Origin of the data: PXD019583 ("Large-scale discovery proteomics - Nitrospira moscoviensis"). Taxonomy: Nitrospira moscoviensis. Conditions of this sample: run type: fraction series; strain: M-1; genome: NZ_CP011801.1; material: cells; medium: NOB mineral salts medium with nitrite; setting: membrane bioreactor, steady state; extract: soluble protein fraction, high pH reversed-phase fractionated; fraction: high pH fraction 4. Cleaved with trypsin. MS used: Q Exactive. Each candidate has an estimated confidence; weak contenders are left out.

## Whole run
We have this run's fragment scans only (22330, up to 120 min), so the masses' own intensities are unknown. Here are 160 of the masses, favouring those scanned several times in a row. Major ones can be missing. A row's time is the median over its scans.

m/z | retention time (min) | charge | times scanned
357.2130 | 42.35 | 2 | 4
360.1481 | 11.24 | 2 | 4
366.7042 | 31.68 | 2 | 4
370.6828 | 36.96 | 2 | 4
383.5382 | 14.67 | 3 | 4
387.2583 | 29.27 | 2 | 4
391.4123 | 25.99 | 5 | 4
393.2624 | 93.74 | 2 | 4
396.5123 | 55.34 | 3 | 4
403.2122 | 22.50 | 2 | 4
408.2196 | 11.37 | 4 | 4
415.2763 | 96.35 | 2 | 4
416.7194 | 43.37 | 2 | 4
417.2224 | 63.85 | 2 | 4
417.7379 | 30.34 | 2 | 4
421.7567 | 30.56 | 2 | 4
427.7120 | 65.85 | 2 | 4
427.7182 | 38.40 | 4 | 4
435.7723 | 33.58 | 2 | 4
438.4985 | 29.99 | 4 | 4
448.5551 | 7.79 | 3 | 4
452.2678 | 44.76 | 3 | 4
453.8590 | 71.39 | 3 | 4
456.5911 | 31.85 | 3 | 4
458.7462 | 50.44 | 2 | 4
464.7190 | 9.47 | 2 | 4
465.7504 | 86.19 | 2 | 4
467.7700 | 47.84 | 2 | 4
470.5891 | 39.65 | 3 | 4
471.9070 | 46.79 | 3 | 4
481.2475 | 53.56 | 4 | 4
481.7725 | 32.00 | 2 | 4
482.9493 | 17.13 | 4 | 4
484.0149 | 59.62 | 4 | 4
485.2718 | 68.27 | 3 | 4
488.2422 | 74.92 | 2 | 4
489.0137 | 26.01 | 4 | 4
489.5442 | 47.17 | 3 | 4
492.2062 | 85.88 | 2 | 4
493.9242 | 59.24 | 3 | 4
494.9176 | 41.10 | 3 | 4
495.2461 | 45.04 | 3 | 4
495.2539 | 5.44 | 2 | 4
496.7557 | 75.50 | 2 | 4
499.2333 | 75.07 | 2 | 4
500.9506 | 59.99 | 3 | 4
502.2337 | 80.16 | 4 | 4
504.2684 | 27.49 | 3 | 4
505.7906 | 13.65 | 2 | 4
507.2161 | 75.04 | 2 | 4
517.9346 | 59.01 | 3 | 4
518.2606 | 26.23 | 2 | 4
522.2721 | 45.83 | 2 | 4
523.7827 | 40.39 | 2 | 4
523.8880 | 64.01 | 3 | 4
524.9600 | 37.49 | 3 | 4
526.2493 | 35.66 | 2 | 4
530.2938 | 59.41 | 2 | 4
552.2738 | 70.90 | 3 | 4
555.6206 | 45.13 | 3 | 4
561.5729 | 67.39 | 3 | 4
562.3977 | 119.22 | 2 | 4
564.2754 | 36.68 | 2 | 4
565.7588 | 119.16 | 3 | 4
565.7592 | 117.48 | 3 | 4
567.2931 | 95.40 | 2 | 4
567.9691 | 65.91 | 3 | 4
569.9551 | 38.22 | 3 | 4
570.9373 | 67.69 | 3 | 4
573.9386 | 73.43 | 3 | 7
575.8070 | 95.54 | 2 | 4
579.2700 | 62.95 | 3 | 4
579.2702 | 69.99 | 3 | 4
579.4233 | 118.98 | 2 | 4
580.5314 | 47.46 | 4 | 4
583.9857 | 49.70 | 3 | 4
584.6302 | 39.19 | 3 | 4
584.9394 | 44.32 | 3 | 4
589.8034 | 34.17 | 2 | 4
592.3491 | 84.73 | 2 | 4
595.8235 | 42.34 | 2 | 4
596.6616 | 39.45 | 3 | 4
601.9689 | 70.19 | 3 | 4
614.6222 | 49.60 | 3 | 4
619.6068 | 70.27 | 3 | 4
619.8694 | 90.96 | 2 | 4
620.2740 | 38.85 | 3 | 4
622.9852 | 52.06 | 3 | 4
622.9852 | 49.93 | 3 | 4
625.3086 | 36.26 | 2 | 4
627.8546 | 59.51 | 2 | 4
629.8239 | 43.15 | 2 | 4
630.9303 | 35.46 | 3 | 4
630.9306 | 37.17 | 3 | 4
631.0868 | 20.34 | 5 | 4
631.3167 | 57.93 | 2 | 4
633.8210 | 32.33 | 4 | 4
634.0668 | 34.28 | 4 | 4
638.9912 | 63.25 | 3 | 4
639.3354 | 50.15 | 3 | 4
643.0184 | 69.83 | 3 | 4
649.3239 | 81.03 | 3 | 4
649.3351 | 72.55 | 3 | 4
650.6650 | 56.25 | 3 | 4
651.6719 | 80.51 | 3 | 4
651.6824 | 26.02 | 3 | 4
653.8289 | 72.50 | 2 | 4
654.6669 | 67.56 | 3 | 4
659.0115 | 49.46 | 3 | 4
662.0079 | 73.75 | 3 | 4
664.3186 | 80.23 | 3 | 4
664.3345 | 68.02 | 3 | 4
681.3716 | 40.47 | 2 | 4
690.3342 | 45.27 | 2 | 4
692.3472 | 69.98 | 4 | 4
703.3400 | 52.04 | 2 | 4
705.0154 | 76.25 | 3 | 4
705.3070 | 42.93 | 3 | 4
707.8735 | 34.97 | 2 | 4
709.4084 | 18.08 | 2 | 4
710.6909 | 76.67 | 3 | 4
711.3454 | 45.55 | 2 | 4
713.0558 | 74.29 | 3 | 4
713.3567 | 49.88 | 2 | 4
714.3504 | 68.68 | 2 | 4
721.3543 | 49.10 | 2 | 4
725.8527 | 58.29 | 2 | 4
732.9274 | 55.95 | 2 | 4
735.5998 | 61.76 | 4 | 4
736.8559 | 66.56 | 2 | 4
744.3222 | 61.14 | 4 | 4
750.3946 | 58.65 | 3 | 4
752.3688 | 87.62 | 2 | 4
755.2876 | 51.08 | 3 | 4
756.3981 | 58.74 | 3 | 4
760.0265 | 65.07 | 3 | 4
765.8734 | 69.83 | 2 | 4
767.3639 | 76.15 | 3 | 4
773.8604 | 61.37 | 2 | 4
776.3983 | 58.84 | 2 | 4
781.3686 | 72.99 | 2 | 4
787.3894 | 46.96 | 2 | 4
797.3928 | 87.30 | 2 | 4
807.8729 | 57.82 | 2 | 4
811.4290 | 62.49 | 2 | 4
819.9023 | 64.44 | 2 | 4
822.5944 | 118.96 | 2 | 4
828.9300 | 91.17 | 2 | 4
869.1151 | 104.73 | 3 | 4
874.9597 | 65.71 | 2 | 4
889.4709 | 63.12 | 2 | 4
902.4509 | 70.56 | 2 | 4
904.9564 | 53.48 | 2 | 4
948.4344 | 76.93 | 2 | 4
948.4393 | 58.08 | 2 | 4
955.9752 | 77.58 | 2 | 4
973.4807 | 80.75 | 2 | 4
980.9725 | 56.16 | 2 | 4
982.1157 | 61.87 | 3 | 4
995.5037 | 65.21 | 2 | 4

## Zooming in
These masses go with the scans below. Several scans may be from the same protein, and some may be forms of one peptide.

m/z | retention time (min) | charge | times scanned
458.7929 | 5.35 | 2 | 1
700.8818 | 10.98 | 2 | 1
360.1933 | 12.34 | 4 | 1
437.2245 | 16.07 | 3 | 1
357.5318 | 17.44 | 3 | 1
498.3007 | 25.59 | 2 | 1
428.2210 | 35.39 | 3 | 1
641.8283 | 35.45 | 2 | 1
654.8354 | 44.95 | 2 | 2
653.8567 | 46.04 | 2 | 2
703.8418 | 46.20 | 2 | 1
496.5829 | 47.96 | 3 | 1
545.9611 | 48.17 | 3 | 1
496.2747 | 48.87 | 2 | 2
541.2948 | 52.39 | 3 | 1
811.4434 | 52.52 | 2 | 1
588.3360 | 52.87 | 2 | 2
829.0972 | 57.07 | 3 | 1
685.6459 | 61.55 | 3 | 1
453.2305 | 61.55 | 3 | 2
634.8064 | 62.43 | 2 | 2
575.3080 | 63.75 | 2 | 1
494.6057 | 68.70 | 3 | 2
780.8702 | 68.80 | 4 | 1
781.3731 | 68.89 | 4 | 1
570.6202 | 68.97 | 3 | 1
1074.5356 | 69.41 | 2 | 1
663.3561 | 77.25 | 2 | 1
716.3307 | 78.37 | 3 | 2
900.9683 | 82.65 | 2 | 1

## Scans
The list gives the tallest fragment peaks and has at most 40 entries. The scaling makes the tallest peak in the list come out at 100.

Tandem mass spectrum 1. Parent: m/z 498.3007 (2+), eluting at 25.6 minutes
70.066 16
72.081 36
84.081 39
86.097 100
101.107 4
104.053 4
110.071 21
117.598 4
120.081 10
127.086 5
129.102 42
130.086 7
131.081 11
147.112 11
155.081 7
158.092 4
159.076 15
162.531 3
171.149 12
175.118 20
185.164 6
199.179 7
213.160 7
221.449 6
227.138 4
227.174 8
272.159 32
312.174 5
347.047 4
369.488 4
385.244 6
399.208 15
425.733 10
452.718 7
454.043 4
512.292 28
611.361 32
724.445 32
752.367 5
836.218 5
Labelled peaks:
72.081: Imm-V
86.097: Imm-L/I
110.071: Imm-H
131.081: a2
158.092: y1-NH3
159.076: b2
175.118: y1
185.164: LV-CO internal
199.179: IL-CO internal
213.160: LV internal
227.174: IL internal
272.159: b3
312.174: y2
385.244: b4
399.208: y3
512.292: y4
611.361: y5
724.445: y6
Likeliest peptide: SAILVISHR
Confidence in the match: 99%
Alternative assignments: -

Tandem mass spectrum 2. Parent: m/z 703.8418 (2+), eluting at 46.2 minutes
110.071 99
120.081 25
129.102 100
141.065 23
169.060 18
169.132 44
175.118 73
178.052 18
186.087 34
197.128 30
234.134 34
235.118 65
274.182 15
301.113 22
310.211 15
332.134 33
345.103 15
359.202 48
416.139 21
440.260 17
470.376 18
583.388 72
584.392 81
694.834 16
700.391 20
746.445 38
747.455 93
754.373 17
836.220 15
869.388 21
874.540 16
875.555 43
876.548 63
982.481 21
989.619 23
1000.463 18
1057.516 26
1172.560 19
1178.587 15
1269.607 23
Labelled peaks:
110.071: Imm-H
175.118: y1
235.118: b2
332.134: b3-H2O
359.202: y3
694.834: parent-H2O++
700.391: y6
1172.560: y10
1269.607: y11
Likeliest peptide: HPDGNWLIDSPR
Confidence in the match: 90%
Alternative assignments: -

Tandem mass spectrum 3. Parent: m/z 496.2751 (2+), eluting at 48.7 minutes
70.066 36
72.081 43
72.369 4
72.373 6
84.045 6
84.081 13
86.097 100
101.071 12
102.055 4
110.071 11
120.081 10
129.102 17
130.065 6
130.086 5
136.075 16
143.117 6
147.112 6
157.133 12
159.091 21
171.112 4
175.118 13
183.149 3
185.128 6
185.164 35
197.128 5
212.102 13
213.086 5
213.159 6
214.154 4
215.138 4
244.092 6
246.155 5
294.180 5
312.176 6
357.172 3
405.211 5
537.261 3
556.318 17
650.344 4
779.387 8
Labelled peaks:
72.081: Imm-V
84.045: Imm-E-H2O
84.081: Imm-K-NH3
86.097: Imm-L/I
101.071: Imm-Q
102.055: Imm-E
120.081: Imm-F
129.102: y1-H2O
130.086: y1-NH3
147.112: y1
185.164: a2
213.159: b2
244.092: DQ internal
294.180: y2
357.172: IDQ internal
405.211: y3-NH3
537.261: y4
650.344: y5
779.387: y6
Likeliest peptide: VIEIDQFK
Confidence in the match: 99%
Alternative assignments: -

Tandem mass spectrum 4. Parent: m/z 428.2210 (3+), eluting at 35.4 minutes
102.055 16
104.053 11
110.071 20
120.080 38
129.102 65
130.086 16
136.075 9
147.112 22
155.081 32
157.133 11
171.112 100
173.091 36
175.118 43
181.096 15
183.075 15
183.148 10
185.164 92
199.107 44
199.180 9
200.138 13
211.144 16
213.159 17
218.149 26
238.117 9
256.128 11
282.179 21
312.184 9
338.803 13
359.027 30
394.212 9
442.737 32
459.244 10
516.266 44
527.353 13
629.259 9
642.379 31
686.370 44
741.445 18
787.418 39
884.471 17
Labelled peaks:
102.055: a1
110.071: Imm-H
120.080: Imm-F
173.091: a2
175.118: y1
183.075: b2-H2O
238.117: PTG-H2O internal
256.128: PTG internal
394.212: y7++
442.737: y8++
459.244: y3
516.266: y4
686.370: y6
787.418: y7
884.471: y8
Likeliest peptide: EAPTPTGLGFHR
Confidence in the match: 99%
Alternative assignments: -

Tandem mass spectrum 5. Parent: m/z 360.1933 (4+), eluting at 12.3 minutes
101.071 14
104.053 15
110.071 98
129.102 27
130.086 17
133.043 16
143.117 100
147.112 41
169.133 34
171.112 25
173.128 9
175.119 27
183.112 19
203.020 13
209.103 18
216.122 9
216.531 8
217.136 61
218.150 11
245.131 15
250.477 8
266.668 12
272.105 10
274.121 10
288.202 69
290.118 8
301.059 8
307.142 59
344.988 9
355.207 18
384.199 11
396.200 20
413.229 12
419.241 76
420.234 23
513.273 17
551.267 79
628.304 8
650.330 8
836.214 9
Labelled peaks:
101.071: Imm-Q
110.071: Imm-H
129.102: y1-H2O
130.086: y1-NH3
147.112: y1
218.150: y2
355.207: y3
384.199: FHV internal
396.200: b3-NH3
413.229: b3
513.273: y5
628.304: y6
Likeliest peptide: KFHVAQVDSAHAK
Confidence in the match: 99%
Alternative assignments: -

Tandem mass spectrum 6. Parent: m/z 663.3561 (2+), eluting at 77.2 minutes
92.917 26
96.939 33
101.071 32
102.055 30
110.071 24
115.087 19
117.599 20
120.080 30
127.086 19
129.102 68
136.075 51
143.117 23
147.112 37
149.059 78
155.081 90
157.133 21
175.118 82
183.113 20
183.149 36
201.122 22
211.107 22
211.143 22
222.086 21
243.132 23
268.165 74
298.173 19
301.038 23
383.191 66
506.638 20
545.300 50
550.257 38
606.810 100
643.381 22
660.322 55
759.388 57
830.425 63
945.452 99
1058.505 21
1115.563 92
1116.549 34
Labelled peaks:
102.055: Imm-E
127.086: PG-CO internal
155.081: PG internal
175.118: y1
183.149: a2
211.143: b2
268.165: b3
383.191: PGLD internal
545.300: y5
606.810: y12++
660.322: y6
759.388: y7
830.425: y8
945.452: y9
1115.563: y11
Likeliest peptide: IPGLDAVDEAIGR
Confidence in the match: 99%
Alternative assignments: -

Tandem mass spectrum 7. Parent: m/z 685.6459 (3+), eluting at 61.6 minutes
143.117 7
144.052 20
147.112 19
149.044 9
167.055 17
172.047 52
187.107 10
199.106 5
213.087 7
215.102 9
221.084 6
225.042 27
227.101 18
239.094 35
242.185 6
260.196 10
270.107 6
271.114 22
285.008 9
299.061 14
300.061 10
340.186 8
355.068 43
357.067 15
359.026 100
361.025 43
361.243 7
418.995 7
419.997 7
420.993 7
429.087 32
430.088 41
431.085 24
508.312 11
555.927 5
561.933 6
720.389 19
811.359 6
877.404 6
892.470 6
Labelled peaks: no ion series assigned
Likeliest peptide: unknown

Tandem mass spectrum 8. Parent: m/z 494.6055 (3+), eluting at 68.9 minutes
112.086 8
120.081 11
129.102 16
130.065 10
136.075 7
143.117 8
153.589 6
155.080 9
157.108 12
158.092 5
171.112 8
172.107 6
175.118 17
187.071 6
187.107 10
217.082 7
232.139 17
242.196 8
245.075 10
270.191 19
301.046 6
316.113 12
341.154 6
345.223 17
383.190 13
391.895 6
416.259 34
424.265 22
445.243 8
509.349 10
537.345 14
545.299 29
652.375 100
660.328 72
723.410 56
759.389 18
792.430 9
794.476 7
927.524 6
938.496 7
Against scan 6, this peptide measures about 156.10 Da heavier. The peaks in common include scan 6's y1, y5, y6 and y7. Shifted by that mass: that scan's b3 to 424.265 (b4 here).
Labelled peaks:
112.086: Imm-R-NH3
143.117: GL-CO internal
155.080: PG internal
157.108: y1-H2O
158.092: y1-NH3
171.112: GL internal
175.118: y1
187.071: DA internal
217.082: DE-CO internal
232.139: y2
242.196: a2
245.075: DE internal
270.191: b2
316.113: DEA internal
345.223: y3
383.190: PGLD internal
416.259: y4
424.265: b4
537.345: b5
545.299: y5
652.375: b6
660.328: y6
723.410: b7
759.389: y7
Likeliest peptide: RIPGLDAVDEAIGR
Confidence in the match: 99%
Alternative assignments: -

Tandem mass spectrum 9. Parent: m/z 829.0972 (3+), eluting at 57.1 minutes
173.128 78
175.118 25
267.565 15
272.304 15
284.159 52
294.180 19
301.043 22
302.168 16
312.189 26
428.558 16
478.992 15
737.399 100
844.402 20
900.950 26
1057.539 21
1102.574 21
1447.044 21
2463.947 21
Labelled peaks:
173.128: a2
175.118: y1
284.159: b3-H2O
294.180: PTL-H2O internal
302.168: b3
312.189: PTL internal
737.399: y6
844.402: y15++
900.950: y16++
1102.574: y9
Likeliest peptide: SITAPTLIVQGDADEHVPLHQSR with an M+1 precursor
Confidence in the match: 90%
Alternative assignments: -

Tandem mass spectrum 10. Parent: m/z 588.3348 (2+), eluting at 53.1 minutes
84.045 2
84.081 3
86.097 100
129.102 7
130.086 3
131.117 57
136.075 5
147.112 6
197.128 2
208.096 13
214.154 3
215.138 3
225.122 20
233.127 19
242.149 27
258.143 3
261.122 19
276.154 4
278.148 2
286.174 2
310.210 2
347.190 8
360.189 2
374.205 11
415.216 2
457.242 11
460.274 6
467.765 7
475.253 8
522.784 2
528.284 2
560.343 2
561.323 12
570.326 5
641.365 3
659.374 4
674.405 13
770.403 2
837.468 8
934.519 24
Labelled peaks:
84.045: Imm-E-H2O
84.081: Imm-K-NH3
86.097: Imm-L/I
129.102: y1-H2O
130.086: y1-NH3
136.075: Imm-Y
147.112: y1
197.128: LT-H2O internal
214.154: a2
215.138: LT internal
225.122: b2-NH3
233.127: PY-CO internal
242.149: b2
258.143: y2-H2O
261.122: PY internal
276.154: y2
286.174: TLA internal
347.190: y3
374.205: PYL internal
415.216: TLAE internal
460.274: y4
467.765: y8++
475.253: PYLT internal
522.784: y9-H2O++
561.323: y5
659.374: PYLTLA internal
674.405: y6
837.468: y7
934.519: y8
Likeliest peptide: LQPYLTLAEK
Confidence in the match: 99%
Alternative assignments: -

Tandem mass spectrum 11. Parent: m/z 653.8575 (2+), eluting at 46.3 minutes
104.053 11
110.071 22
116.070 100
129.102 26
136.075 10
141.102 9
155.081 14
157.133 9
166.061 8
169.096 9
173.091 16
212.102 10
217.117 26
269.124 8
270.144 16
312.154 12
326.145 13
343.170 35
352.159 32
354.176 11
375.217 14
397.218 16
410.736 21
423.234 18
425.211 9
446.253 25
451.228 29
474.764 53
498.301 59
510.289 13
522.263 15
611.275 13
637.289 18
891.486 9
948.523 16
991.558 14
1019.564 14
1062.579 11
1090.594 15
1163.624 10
Labelled peaks:
116.070: y1
141.102: PA-CO internal
155.081: PG internal
169.096: PA internal
173.091: AT internal
217.117: y2
270.144: y3-H2O
375.217: b7++
410.736: b8++
446.253: b9++
451.228: PGPAAG internal
474.764: b10++
498.301: b4
948.523: b10
991.558: a11
1019.564: b11
1090.594: b12
Likeliest peptide: LRLDPGPAAGAATP
Confidence in the match: 99%
Alternative assignments: -

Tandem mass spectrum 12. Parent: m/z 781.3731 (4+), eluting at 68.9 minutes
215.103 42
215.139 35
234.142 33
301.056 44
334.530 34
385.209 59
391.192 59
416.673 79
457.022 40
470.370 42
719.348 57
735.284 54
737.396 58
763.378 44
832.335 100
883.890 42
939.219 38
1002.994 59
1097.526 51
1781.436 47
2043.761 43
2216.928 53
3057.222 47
Labelled peaks:
391.192: y3
416.673: y7++
735.284: y6
763.378: b21+++
832.335: y7
Likeliest peptide: MDEPLVFKDPEGHHVSALLATPDNDTDR with an M+3 precursor
Confidence in the match: 60%
Alternative assignments: -

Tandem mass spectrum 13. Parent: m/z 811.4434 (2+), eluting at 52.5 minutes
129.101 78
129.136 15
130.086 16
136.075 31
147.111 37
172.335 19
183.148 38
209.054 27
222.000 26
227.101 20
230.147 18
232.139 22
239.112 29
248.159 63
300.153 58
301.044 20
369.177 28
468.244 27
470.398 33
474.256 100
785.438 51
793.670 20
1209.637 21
Labelled peaks:
129.101: y1-H2O
130.086: y1-NH3
147.111: y1
227.101: PE internal
230.147: y2-H2O
239.112: HT internal
248.159: y2
300.153: b3
474.256: y4
785.438: y7
1209.637: y11
Likeliest peptide: ADIISVHTPLTPETK
Confidence in the match: 90%
Alternative assignments: -

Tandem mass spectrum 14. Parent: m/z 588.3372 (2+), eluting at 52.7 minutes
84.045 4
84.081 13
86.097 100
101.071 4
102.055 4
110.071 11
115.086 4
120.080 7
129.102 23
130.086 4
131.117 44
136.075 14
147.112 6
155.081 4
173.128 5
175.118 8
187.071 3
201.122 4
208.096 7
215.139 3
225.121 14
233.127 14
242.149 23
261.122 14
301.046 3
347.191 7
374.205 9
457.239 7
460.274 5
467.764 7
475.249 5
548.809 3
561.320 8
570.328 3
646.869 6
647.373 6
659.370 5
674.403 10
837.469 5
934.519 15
The same precursor as scan 10 and at about the same time. Shared peaks include that scan's y1, y3, y4, y5, y6, y7, y8 and y8++.
Labelled peaks:
84.045: Imm-E-H2O
84.081: Imm-K-NH3
86.097: Imm-L/I
101.071: Imm-Q
102.055: Imm-E
129.102: y1-H2O
130.086: y1-NH3
136.075: Imm-Y
147.112: y1
215.139: LT internal
225.121: b2-NH3
233.127: PY-CO internal
242.149: b2
261.122: PY internal
347.191: y3
374.205: PYL internal
460.274: y4
467.764: y8++
475.249: PYLT internal
561.320: y5
659.370: PYLTLA internal
674.403: y6
837.469: y7
934.519: y8
Likeliest peptide: LQPYLTLAEK
Confidence in the match: 99%
Alternative assignments: -

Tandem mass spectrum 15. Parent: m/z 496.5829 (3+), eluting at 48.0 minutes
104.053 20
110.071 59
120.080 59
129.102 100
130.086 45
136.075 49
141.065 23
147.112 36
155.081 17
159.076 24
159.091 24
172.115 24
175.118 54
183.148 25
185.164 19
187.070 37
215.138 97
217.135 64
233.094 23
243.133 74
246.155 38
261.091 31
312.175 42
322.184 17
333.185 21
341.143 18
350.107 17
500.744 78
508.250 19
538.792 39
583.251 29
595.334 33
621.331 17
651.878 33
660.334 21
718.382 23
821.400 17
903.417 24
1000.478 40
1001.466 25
Labelled peaks:
104.053: Imm-M
110.071: Imm-H
120.080: Imm-F
129.102: y1-H2O
130.086: y1-NH3
147.112: y1
215.138: a2
243.133: b2
341.143: PGAD internal
500.744: y9++
660.334: y5
903.417: y8
1000.478: y9
Likeliest peptide: LEMIPGADHQFTK with an M+1 precursor
Confidence in the match: 90%
Alternative assignments: -

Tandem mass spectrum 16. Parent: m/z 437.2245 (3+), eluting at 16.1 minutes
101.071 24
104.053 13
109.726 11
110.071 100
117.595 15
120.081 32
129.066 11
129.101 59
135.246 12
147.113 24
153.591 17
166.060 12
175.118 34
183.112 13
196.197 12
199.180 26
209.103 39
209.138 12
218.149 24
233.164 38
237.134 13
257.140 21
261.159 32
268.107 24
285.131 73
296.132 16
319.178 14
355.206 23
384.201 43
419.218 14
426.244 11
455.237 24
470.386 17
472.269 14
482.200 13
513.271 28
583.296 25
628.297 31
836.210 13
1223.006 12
Against scan 5, this peptide measures about 128.09 Da lighter. Shared peaks include scan 5's y1, y2, y3, y5 and y6. Shifted by that mass: scan 5's b3 to 285.131 (b2 here).
Labelled peaks:
101.071: Imm-Q
110.071: Imm-H
120.081: Imm-F
129.101: y1-H2O
147.113: y1
209.103: AH internal
209.138: HV-CO internal
218.149: y2
237.134: HV internal
257.140: y5++
285.131: b2
296.132: SAH internal
355.206: y3
384.201: b3
419.218: y8-H2O++
426.244: y4
455.237: b4
513.271: y5
583.296: b5
628.297: y6
Likeliest peptide: FHVAQVDSAHAK
Confidence in the match: 99%
Alternative assignments: -

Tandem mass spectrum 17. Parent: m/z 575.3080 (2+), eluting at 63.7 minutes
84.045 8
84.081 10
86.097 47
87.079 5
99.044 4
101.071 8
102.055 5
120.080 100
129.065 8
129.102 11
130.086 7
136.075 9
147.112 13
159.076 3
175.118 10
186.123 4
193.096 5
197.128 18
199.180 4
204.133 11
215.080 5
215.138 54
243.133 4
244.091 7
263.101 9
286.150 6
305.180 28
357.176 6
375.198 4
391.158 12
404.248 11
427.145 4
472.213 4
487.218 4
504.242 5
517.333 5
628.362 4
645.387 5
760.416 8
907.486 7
Labelled peaks:
84.045: Imm-E-H2O
84.081: Imm-K-NH3
86.097: Imm-L/I
101.071: Imm-Q
102.055: a1
120.080: Imm-F
129.102: y1-H2O
130.086: y1-NH3
147.112: y1
159.076: TG internal
186.123: y2-H2O
204.133: y2
215.138: a2
243.133: b2
244.091: DQ internal
263.101: FD internal
305.180: y3
357.176: DQL internal
391.158: FDQ internal
404.248: y4
487.218: b4-H2O
504.242: IFDQ internal
517.333: y5
628.362: y6-NH3
645.387: y6
760.416: y7
907.486: y8
Likeliest peptide: EIFDQLVTGK
Confidence in the match: 99%
Alternative assignments: -

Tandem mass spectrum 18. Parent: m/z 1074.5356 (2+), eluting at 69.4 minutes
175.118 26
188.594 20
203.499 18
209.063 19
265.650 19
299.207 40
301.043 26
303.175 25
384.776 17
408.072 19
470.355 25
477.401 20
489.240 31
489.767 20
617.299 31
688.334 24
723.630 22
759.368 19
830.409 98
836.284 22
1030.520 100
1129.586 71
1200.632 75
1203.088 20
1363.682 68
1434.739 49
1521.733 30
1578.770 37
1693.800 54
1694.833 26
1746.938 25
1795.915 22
Labelled peaks:
175.118: y1
303.175: y2
489.240: y4
617.299: y5
688.334: y6
759.368: y7
830.409: y8
1030.520: y10
1129.586: y11
1200.632: y12
1363.682: y13
1434.739: y14
1521.733: y15
1578.770: y16
1693.800: y17
Likeliest peptide: GVGLQDGSAYAVTVAAAQGEQR
Confidence in the match: 99%
Alternative assignments: -

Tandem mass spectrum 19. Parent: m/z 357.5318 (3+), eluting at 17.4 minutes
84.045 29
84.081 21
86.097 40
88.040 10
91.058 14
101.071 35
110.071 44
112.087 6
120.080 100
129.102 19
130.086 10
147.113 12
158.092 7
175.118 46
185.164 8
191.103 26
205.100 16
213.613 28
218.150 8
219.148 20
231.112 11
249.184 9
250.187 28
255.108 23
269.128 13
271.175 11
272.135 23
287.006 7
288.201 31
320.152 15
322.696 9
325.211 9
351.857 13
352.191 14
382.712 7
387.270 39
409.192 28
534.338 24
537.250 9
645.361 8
Labelled peaks:
84.045: Imm-Q-NH3
86.097: Imm-L/I
88.040: a1
101.071: Imm-Q
110.071: Imm-H
112.087: Imm-R-NH3
120.080: Imm-F
158.092: y1-NH3
175.118: y1
205.100: b3++
255.108: b2-NH3
269.128: b4++
271.175: y2-NH3
272.135: b2
288.201: y2
351.857: parent-NH3+++
352.191: parent-NH3+++ iso1
387.270: y3
409.192: b3
534.338: y4
537.250: b4
Likeliest peptide: DRHQFVIR
Confidence in the match: 99%
Alternative assignments: -

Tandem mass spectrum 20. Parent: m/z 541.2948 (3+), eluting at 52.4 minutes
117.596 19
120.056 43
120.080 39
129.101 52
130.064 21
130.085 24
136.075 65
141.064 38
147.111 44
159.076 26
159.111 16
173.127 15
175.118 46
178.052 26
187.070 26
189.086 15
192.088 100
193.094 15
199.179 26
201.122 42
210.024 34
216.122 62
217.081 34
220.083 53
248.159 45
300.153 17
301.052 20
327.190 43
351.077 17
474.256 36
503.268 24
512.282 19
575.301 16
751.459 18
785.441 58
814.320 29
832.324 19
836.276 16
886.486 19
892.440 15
The same neutral mass as scan 13, at another charge and at about the same time. The peaks in common include that scan's b3, y1, y2, y4 and y7.
Labelled peaks:
129.101: y1-H2O
130.085: y1-NH3
147.111: y1
159.076: a2
187.070: b2
248.159: y2
300.153: b3
474.256: y4
503.268: y9-H2O++
512.282: y9++
575.301: y5
785.441: y7
886.486: y8
Likeliest peptide: ADIISVHTPLTPETK
Confidence in the match: 99%
Alternative assignments: -

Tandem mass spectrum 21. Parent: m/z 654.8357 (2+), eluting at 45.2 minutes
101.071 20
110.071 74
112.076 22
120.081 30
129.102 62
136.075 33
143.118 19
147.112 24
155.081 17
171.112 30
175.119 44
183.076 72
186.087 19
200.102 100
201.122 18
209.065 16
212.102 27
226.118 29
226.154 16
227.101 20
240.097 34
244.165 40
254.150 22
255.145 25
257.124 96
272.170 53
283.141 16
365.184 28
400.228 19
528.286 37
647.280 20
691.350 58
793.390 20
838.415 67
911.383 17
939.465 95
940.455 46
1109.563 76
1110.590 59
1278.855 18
Labelled peaks:
101.071: Imm-Q
120.081: Imm-F
136.075: Imm-Y
143.118: GL-CO internal
171.112: GL internal
175.119: y1
183.076: b2-NH3
186.087: QG internal
200.102: b2
226.118: QP internal
240.097: b3-NH3
255.145: y2-NH3
257.124: b3
272.170: y2
400.228: y3
528.286: y4
691.350: y5
838.415: y6
939.465: y7
1109.563: y9
Likeliest peptide: AQGLTFYQQPR
Confidence in the match: 99%
Alternative assignments: -

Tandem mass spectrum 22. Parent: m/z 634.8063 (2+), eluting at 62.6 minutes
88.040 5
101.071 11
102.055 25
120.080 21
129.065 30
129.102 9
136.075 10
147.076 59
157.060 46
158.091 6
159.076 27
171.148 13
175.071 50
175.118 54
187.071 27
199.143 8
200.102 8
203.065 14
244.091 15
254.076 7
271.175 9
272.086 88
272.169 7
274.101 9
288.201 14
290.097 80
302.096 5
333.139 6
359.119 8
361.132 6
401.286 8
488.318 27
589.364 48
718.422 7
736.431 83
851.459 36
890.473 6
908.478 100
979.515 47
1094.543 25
Labelled peaks:
88.040: Imm-D
101.071: AG-CO internal
120.080: Imm-F
129.065: AG internal
147.076: a2
157.060: b2-H2O
158.091: y1-NH3
159.076: DA-CO internal
175.071: b2
175.118: y1
187.071: DA internal
203.065: SD internal
244.091: DAG internal
271.175: y2-NH3
272.086: b3-H2O
274.101: SDA internal
288.201: y2
290.097: b3
333.139: a4
359.119: DAGD internal
361.132: b4
401.286: y3
488.318: y4
589.364: y5
718.422: y6-H2O
736.431: y6
851.459: y7
890.473: y8-H2O
908.478: y8
979.515: y9
1094.543: y10
Likeliest peptide: SSDAGDFTSLIR
Confidence in the match: 99%
Alternative assignments: -

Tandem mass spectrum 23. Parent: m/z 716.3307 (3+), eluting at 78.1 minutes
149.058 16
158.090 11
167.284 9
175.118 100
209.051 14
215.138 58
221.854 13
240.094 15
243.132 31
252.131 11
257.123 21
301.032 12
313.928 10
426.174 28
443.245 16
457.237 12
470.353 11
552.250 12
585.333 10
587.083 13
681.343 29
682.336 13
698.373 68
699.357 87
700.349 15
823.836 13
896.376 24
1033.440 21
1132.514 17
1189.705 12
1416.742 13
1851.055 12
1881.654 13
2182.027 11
Labelled peaks:
158.090: y1-NH3
175.118: y1
215.138: a2
243.132: b2
552.250: VHEW internal
896.376: y6
1033.440: y7
1132.514: y8
Likeliest peptide: EILEGPFNDVHEWQYDR
Confidence in the match: 90%
Alternative assignments: -

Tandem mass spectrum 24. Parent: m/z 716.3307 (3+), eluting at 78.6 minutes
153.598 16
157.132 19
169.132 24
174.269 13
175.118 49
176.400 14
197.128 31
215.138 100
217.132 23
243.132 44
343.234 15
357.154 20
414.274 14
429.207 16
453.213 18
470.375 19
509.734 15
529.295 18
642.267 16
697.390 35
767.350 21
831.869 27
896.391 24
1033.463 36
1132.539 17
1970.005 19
Same precursor as scan 23 and at about the same time. Shared peaks include that scan's b2, y1, y6, y7 and y8.
Labelled peaks:
175.118: y1
215.138: a2
243.132: b2
453.213: y3
767.350: y5
831.869: y13++
896.391: y6
1033.463: y7
1132.539: y8
Likeliest peptide: EILEGPFNDVHEWQYDR
Confidence in the match: 99%
Alternative assignments: -

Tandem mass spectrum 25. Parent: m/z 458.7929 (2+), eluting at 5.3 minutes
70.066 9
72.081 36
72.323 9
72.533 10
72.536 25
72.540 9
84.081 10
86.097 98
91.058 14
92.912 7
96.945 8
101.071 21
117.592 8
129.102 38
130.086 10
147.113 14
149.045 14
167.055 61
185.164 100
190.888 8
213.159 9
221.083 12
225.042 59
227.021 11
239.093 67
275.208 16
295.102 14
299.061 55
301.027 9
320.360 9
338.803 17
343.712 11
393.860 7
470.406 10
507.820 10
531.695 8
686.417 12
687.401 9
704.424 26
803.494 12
Labelled peaks:
72.081: Imm-V
84.081: Imm-K-NH3
86.097: Imm-L/I
101.071: Imm-Q
129.102: y1-H2O
130.086: y1-NH3
147.113: y1
185.164: a2
213.159: b2
275.208: y2
343.712: y6-H2O++
686.417: y6-H2O
687.401: y6-NH3
704.424: y6
803.494: y7
Likeliest peptide: LVQSTLKK
Confidence in the match: 75%
Alternative assignments: -

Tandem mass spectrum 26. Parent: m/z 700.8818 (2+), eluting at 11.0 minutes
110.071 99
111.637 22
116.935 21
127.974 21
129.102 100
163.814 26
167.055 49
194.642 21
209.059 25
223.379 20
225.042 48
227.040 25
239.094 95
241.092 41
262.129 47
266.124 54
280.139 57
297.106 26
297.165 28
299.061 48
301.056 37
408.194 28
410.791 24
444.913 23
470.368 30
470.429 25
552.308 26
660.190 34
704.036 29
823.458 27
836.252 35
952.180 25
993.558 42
Labelled peaks:
110.071: Imm-H
129.102: y1-H2O
262.129: b3-H2O
280.139: b3
408.194: b4
552.308: y4
823.458: y7
993.558: y9
Likeliest peptide: AAHQVAGTLYNKK
Confidence in the match: 90%
Alternative assignments: -

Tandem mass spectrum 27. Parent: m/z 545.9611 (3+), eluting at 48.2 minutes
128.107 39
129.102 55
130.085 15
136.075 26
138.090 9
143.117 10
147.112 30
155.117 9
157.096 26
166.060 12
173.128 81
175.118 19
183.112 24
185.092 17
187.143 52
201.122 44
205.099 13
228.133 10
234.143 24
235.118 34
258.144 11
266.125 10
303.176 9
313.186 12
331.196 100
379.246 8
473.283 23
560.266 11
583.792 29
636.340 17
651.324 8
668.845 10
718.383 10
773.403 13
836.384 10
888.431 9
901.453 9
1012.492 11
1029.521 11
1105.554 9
Labelled peaks:
129.102: y1-H2O
130.085: y1-NH3
147.112: y1
157.096: y3-H2O++
173.128: a2
183.112: b2-H2O
185.092: PS internal
201.122: b2
228.133: LN internal
234.143: y2
258.144: TVG internal
266.125: HQ internal
313.186: y3-H2O
331.196: y3
560.266: y5
583.792: y10++
668.845: y12++
718.383: y13++
901.453: y8
1012.492: y9-NH3
1029.521: y9
Likeliest peptide: VTVGLHQDLLNDPSK
Confidence in the match: 99%
Alternative assignments: -
Further peaks fit a co-eluting peptide: TIPHSGKPDELIDHYGIGAR (4+, m/z 544.78): y1 175.118, y3 303.176, y5 473.283, y6 636.340, y7 773.403, y8 888.431

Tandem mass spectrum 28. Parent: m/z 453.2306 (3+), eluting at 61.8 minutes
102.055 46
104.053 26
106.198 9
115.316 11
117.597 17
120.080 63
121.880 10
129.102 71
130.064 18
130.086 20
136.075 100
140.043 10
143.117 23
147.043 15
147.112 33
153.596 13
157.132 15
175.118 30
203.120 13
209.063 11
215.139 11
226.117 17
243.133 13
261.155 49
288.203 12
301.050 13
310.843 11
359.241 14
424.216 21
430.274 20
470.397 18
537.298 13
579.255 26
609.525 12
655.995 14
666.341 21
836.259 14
Labelled peaks:
102.055: Imm-E
104.053: Imm-M
120.080: Imm-F
129.102: y1-H2O
130.086: y1-NH3
136.075: Imm-Y
147.112: y1
215.139: LE-CO internal
226.117: b2-H2O
243.133: LE internal
261.155: y2
424.216: y3
537.298: y4
579.255: b5
666.341: y5
Likeliest peptide: DKFMGLELYNK
Confidence in the match: 99%
Alternative assignments: -

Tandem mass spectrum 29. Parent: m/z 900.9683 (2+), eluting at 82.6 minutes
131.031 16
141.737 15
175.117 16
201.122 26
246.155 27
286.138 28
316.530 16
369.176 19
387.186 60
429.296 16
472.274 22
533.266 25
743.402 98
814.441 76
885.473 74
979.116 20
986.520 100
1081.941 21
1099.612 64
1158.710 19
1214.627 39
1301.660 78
Labelled peaks:
175.117: y1
201.122: LS internal
246.155: y2
286.138: GID internal
369.176: b4-H2O
387.186: b4
533.266: y5
743.402: y7
814.441: y8
885.473: y9
986.520: y10
1099.612: y11
1214.627: y12
1301.660: y13
Likeliest peptide: TGIDLSDLTAAPISAEAR
Confidence in the match: 99%
Alternative assignments: -

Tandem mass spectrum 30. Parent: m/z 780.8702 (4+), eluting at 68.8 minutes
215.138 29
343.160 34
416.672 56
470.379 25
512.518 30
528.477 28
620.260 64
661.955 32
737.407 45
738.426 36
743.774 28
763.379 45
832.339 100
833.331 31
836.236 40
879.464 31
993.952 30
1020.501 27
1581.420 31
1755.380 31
Labelled peaks:
416.672: y7++
620.260: y5
763.379: b21+++
832.339: y7
Likeliest peptide: MDEPLVFKDPEGHHVSALLATPDNDTDR with an M+1 precursor
Confidence in the match: 60%
Alternative assignments: -

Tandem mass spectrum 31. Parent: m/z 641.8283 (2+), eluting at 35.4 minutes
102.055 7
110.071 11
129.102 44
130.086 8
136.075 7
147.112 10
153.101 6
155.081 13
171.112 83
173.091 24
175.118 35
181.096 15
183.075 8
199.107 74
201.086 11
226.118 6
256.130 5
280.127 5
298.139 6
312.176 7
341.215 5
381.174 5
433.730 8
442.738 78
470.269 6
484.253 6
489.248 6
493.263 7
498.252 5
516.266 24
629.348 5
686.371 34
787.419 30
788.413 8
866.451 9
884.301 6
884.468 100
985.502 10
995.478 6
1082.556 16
The same neutral mass as scan 4, at another charge and at about the same time. Shared peaks include that scan's y1, y4, y6, y7, y8 and y8++.
Labelled peaks:
102.055: a1
110.071: Imm-H
171.112: GL internal
173.091: a2
175.118: y1
181.096: PT-H2O internal
183.075: b2-H2O
199.107: PT internal
201.086: b2
256.130: PTG internal
280.127: b3-H2O
298.139: b3
312.176: y2
381.174: b4-H2O
433.730: y8-H2O++
442.738: y8++
484.253: y9-H2O++
493.263: y9++
498.252: y4-H2O
516.266: y4
629.348: y5
686.371: y6
787.419: y7
866.451: y8-H2O
884.468: y8
Likeliest peptide: EAPTPTGLGFHR
Confidence in the match: 99%
Alternative assignments: -

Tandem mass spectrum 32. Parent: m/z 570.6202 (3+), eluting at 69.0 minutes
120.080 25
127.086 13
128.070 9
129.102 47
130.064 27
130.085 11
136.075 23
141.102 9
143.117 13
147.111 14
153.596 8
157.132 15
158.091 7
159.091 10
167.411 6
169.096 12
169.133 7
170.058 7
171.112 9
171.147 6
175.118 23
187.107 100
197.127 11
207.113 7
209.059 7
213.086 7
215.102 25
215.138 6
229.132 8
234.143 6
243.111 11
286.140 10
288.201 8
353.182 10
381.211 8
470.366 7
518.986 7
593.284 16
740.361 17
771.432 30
Labelled peaks: no ion series assigned
Likeliest peptide: unidentified

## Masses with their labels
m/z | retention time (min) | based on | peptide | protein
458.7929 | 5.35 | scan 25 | LVQSTLKK (uncertain) | FlgO domain-containing protein (A0A0K2G9I6), if the peptide is right
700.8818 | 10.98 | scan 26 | AAHQVAGTLYNKK | serA
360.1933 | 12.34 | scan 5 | KFHVAQVDSAHAK | FlgO domain-containing protein (A0A0K2G9I6)
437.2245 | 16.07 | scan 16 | FHVAQVDSAHAK | FlgO domain-containing protein (A0A0K2G9I6)
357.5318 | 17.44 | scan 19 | DRHQFVIR | DUF6754 domain-containing protein (A0A0K2GFG0)
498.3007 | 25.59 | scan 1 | SAILVISHR | Putative Regulatory protein, FmdB family (A0A0K2G8X6)
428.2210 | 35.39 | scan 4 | EAPTPTGLGFHR | FlgO domain-containing protein (A0A0K2G9I6)
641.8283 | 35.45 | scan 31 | EAPTPTGLGFHR | FlgO domain-containing protein (A0A0K2G9I6)
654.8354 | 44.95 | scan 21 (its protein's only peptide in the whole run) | AQGLTFYQQPR | Putative Glyoxalase (A0A0K2GJ78) (rests on one peptide)
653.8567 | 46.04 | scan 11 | LRLDPGPAAGAATP | FlgO domain-containing protein (A0A0K2G9I6)
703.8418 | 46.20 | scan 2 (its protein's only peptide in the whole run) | HPDGNWLIDSPR | Metallo-beta-lactamase superfamily hydrolase (A0A0K2G6B3) (rests on one peptide)
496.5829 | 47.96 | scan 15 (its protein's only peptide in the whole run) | LEMIPGADHQFTK with an M+1 precursor | Peptidase S9 prolyl oligopeptidase catalytic domain-containing protein (A0A0K2G9I1) (rests on one peptide)
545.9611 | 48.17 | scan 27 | VTVGLHQDLLNDPSK | Tll0287-like domain-containing protein (A0A0K2GA34)
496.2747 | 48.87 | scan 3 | VIEIDQFK | serA
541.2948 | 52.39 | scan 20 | ADIISVHTPLTPETK | serA
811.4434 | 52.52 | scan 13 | ADIISVHTPLTPETK | serA
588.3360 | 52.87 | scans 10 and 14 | LQPYLTLAEK | serA
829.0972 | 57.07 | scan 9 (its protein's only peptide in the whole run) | SITAPTLIVQGDADEHVPLHQSR with an M+1 precursor | Peptidase S9 prolyl oligopeptidase catalytic domain-containing protein (A0A0K2G9I1) (rests on one peptide)
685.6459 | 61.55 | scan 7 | unknown | -
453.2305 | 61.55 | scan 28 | DKFMGLELYNK | serA
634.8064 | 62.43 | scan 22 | SSDAGDFTSLIR | serA
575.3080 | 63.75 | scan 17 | EIFDQLVTGK | Glycosyltransferase 2-like domain-containing protein (A0A0K2GG19)
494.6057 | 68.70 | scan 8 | RIPGLDAVDEAIGR | DUF6754 domain-containing protein (A0A0K2GFG0)
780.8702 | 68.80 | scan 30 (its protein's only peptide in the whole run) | MDEPLVFKDPEGHHVSALLATPDNDTDR with an M+1 precursor (uncertain) | Peptidase S9 prolyl oligopeptidase catalytic domain-containing protein (A0A0K2G9I1), if the peptide is right (rests on one peptide)
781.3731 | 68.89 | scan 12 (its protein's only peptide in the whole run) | MDEPLVFKDPEGHHVSALLATPDNDTDR with an M+3 precursor (uncertain) | Peptidase S9 prolyl oligopeptidase catalytic domain-containing protein (A0A0K2G9I1), if the peptide is right (rests on one peptide)
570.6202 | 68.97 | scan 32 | unknown | -
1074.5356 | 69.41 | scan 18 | GVGLQDGSAYAVTVAAAQGEQR | DUF6754 domain-containing protein (A0A0K2GFG0)
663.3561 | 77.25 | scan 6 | IPGLDAVDEAIGR | DUF6754 domain-containing protein (A0A0K2GFG0)
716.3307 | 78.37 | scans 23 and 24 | EILEGPFNDVHEWQYDR | cfp
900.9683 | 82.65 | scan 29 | TGIDLSDLTAAPISAEAR | Tll0287-like domain-containing protein (A0A0K2GA34)

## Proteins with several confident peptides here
- Scans 3, 10, 13, 14, 20, 22, 26 and 28: 6 peptides of D-3-phosphoglycerate dehydrogenase (serA, A0A0K2GHQ9). These scans cover residues 134-144, 198-212, 328-337, 407-418, 426-438 and 442-449 of its 531 residues.
- Scans 4, 5, 11, 16 and 31: 4 peptides of FlgO domain-containing protein (NITMOv2_1088, A0A0K2G9I6). These scans cover residues 100-112, 186-197 and 309-322 of its 322 residues. Scan 25 may belong here too.
- Scans 6, 8, 18 and 19: 4 peptides of DUF6754 domain-containing protein (NITMOv2_3300, A0A0K2GFG0). These scans cover residues 105-112, 116-137 and 186-199 of its 413 residues.
- Scans 9 and 15: 2 peptides of Peptidase S9 prolyl oligopeptidase catalytic domain-containing protein (NITMOv2_1083, A0A0K2G9I1). These scans cover residues 188-210 and 222-234 of its 254 residues. Scans 12 and 30 may belong here too.
- Scans 27 and 29: 2 peptides of Tll0287-like domain-containing protein (NITMOv2_1386, A0A0K2GA34). These scans cover residues 45-59 and 81-98 of its 249 residues.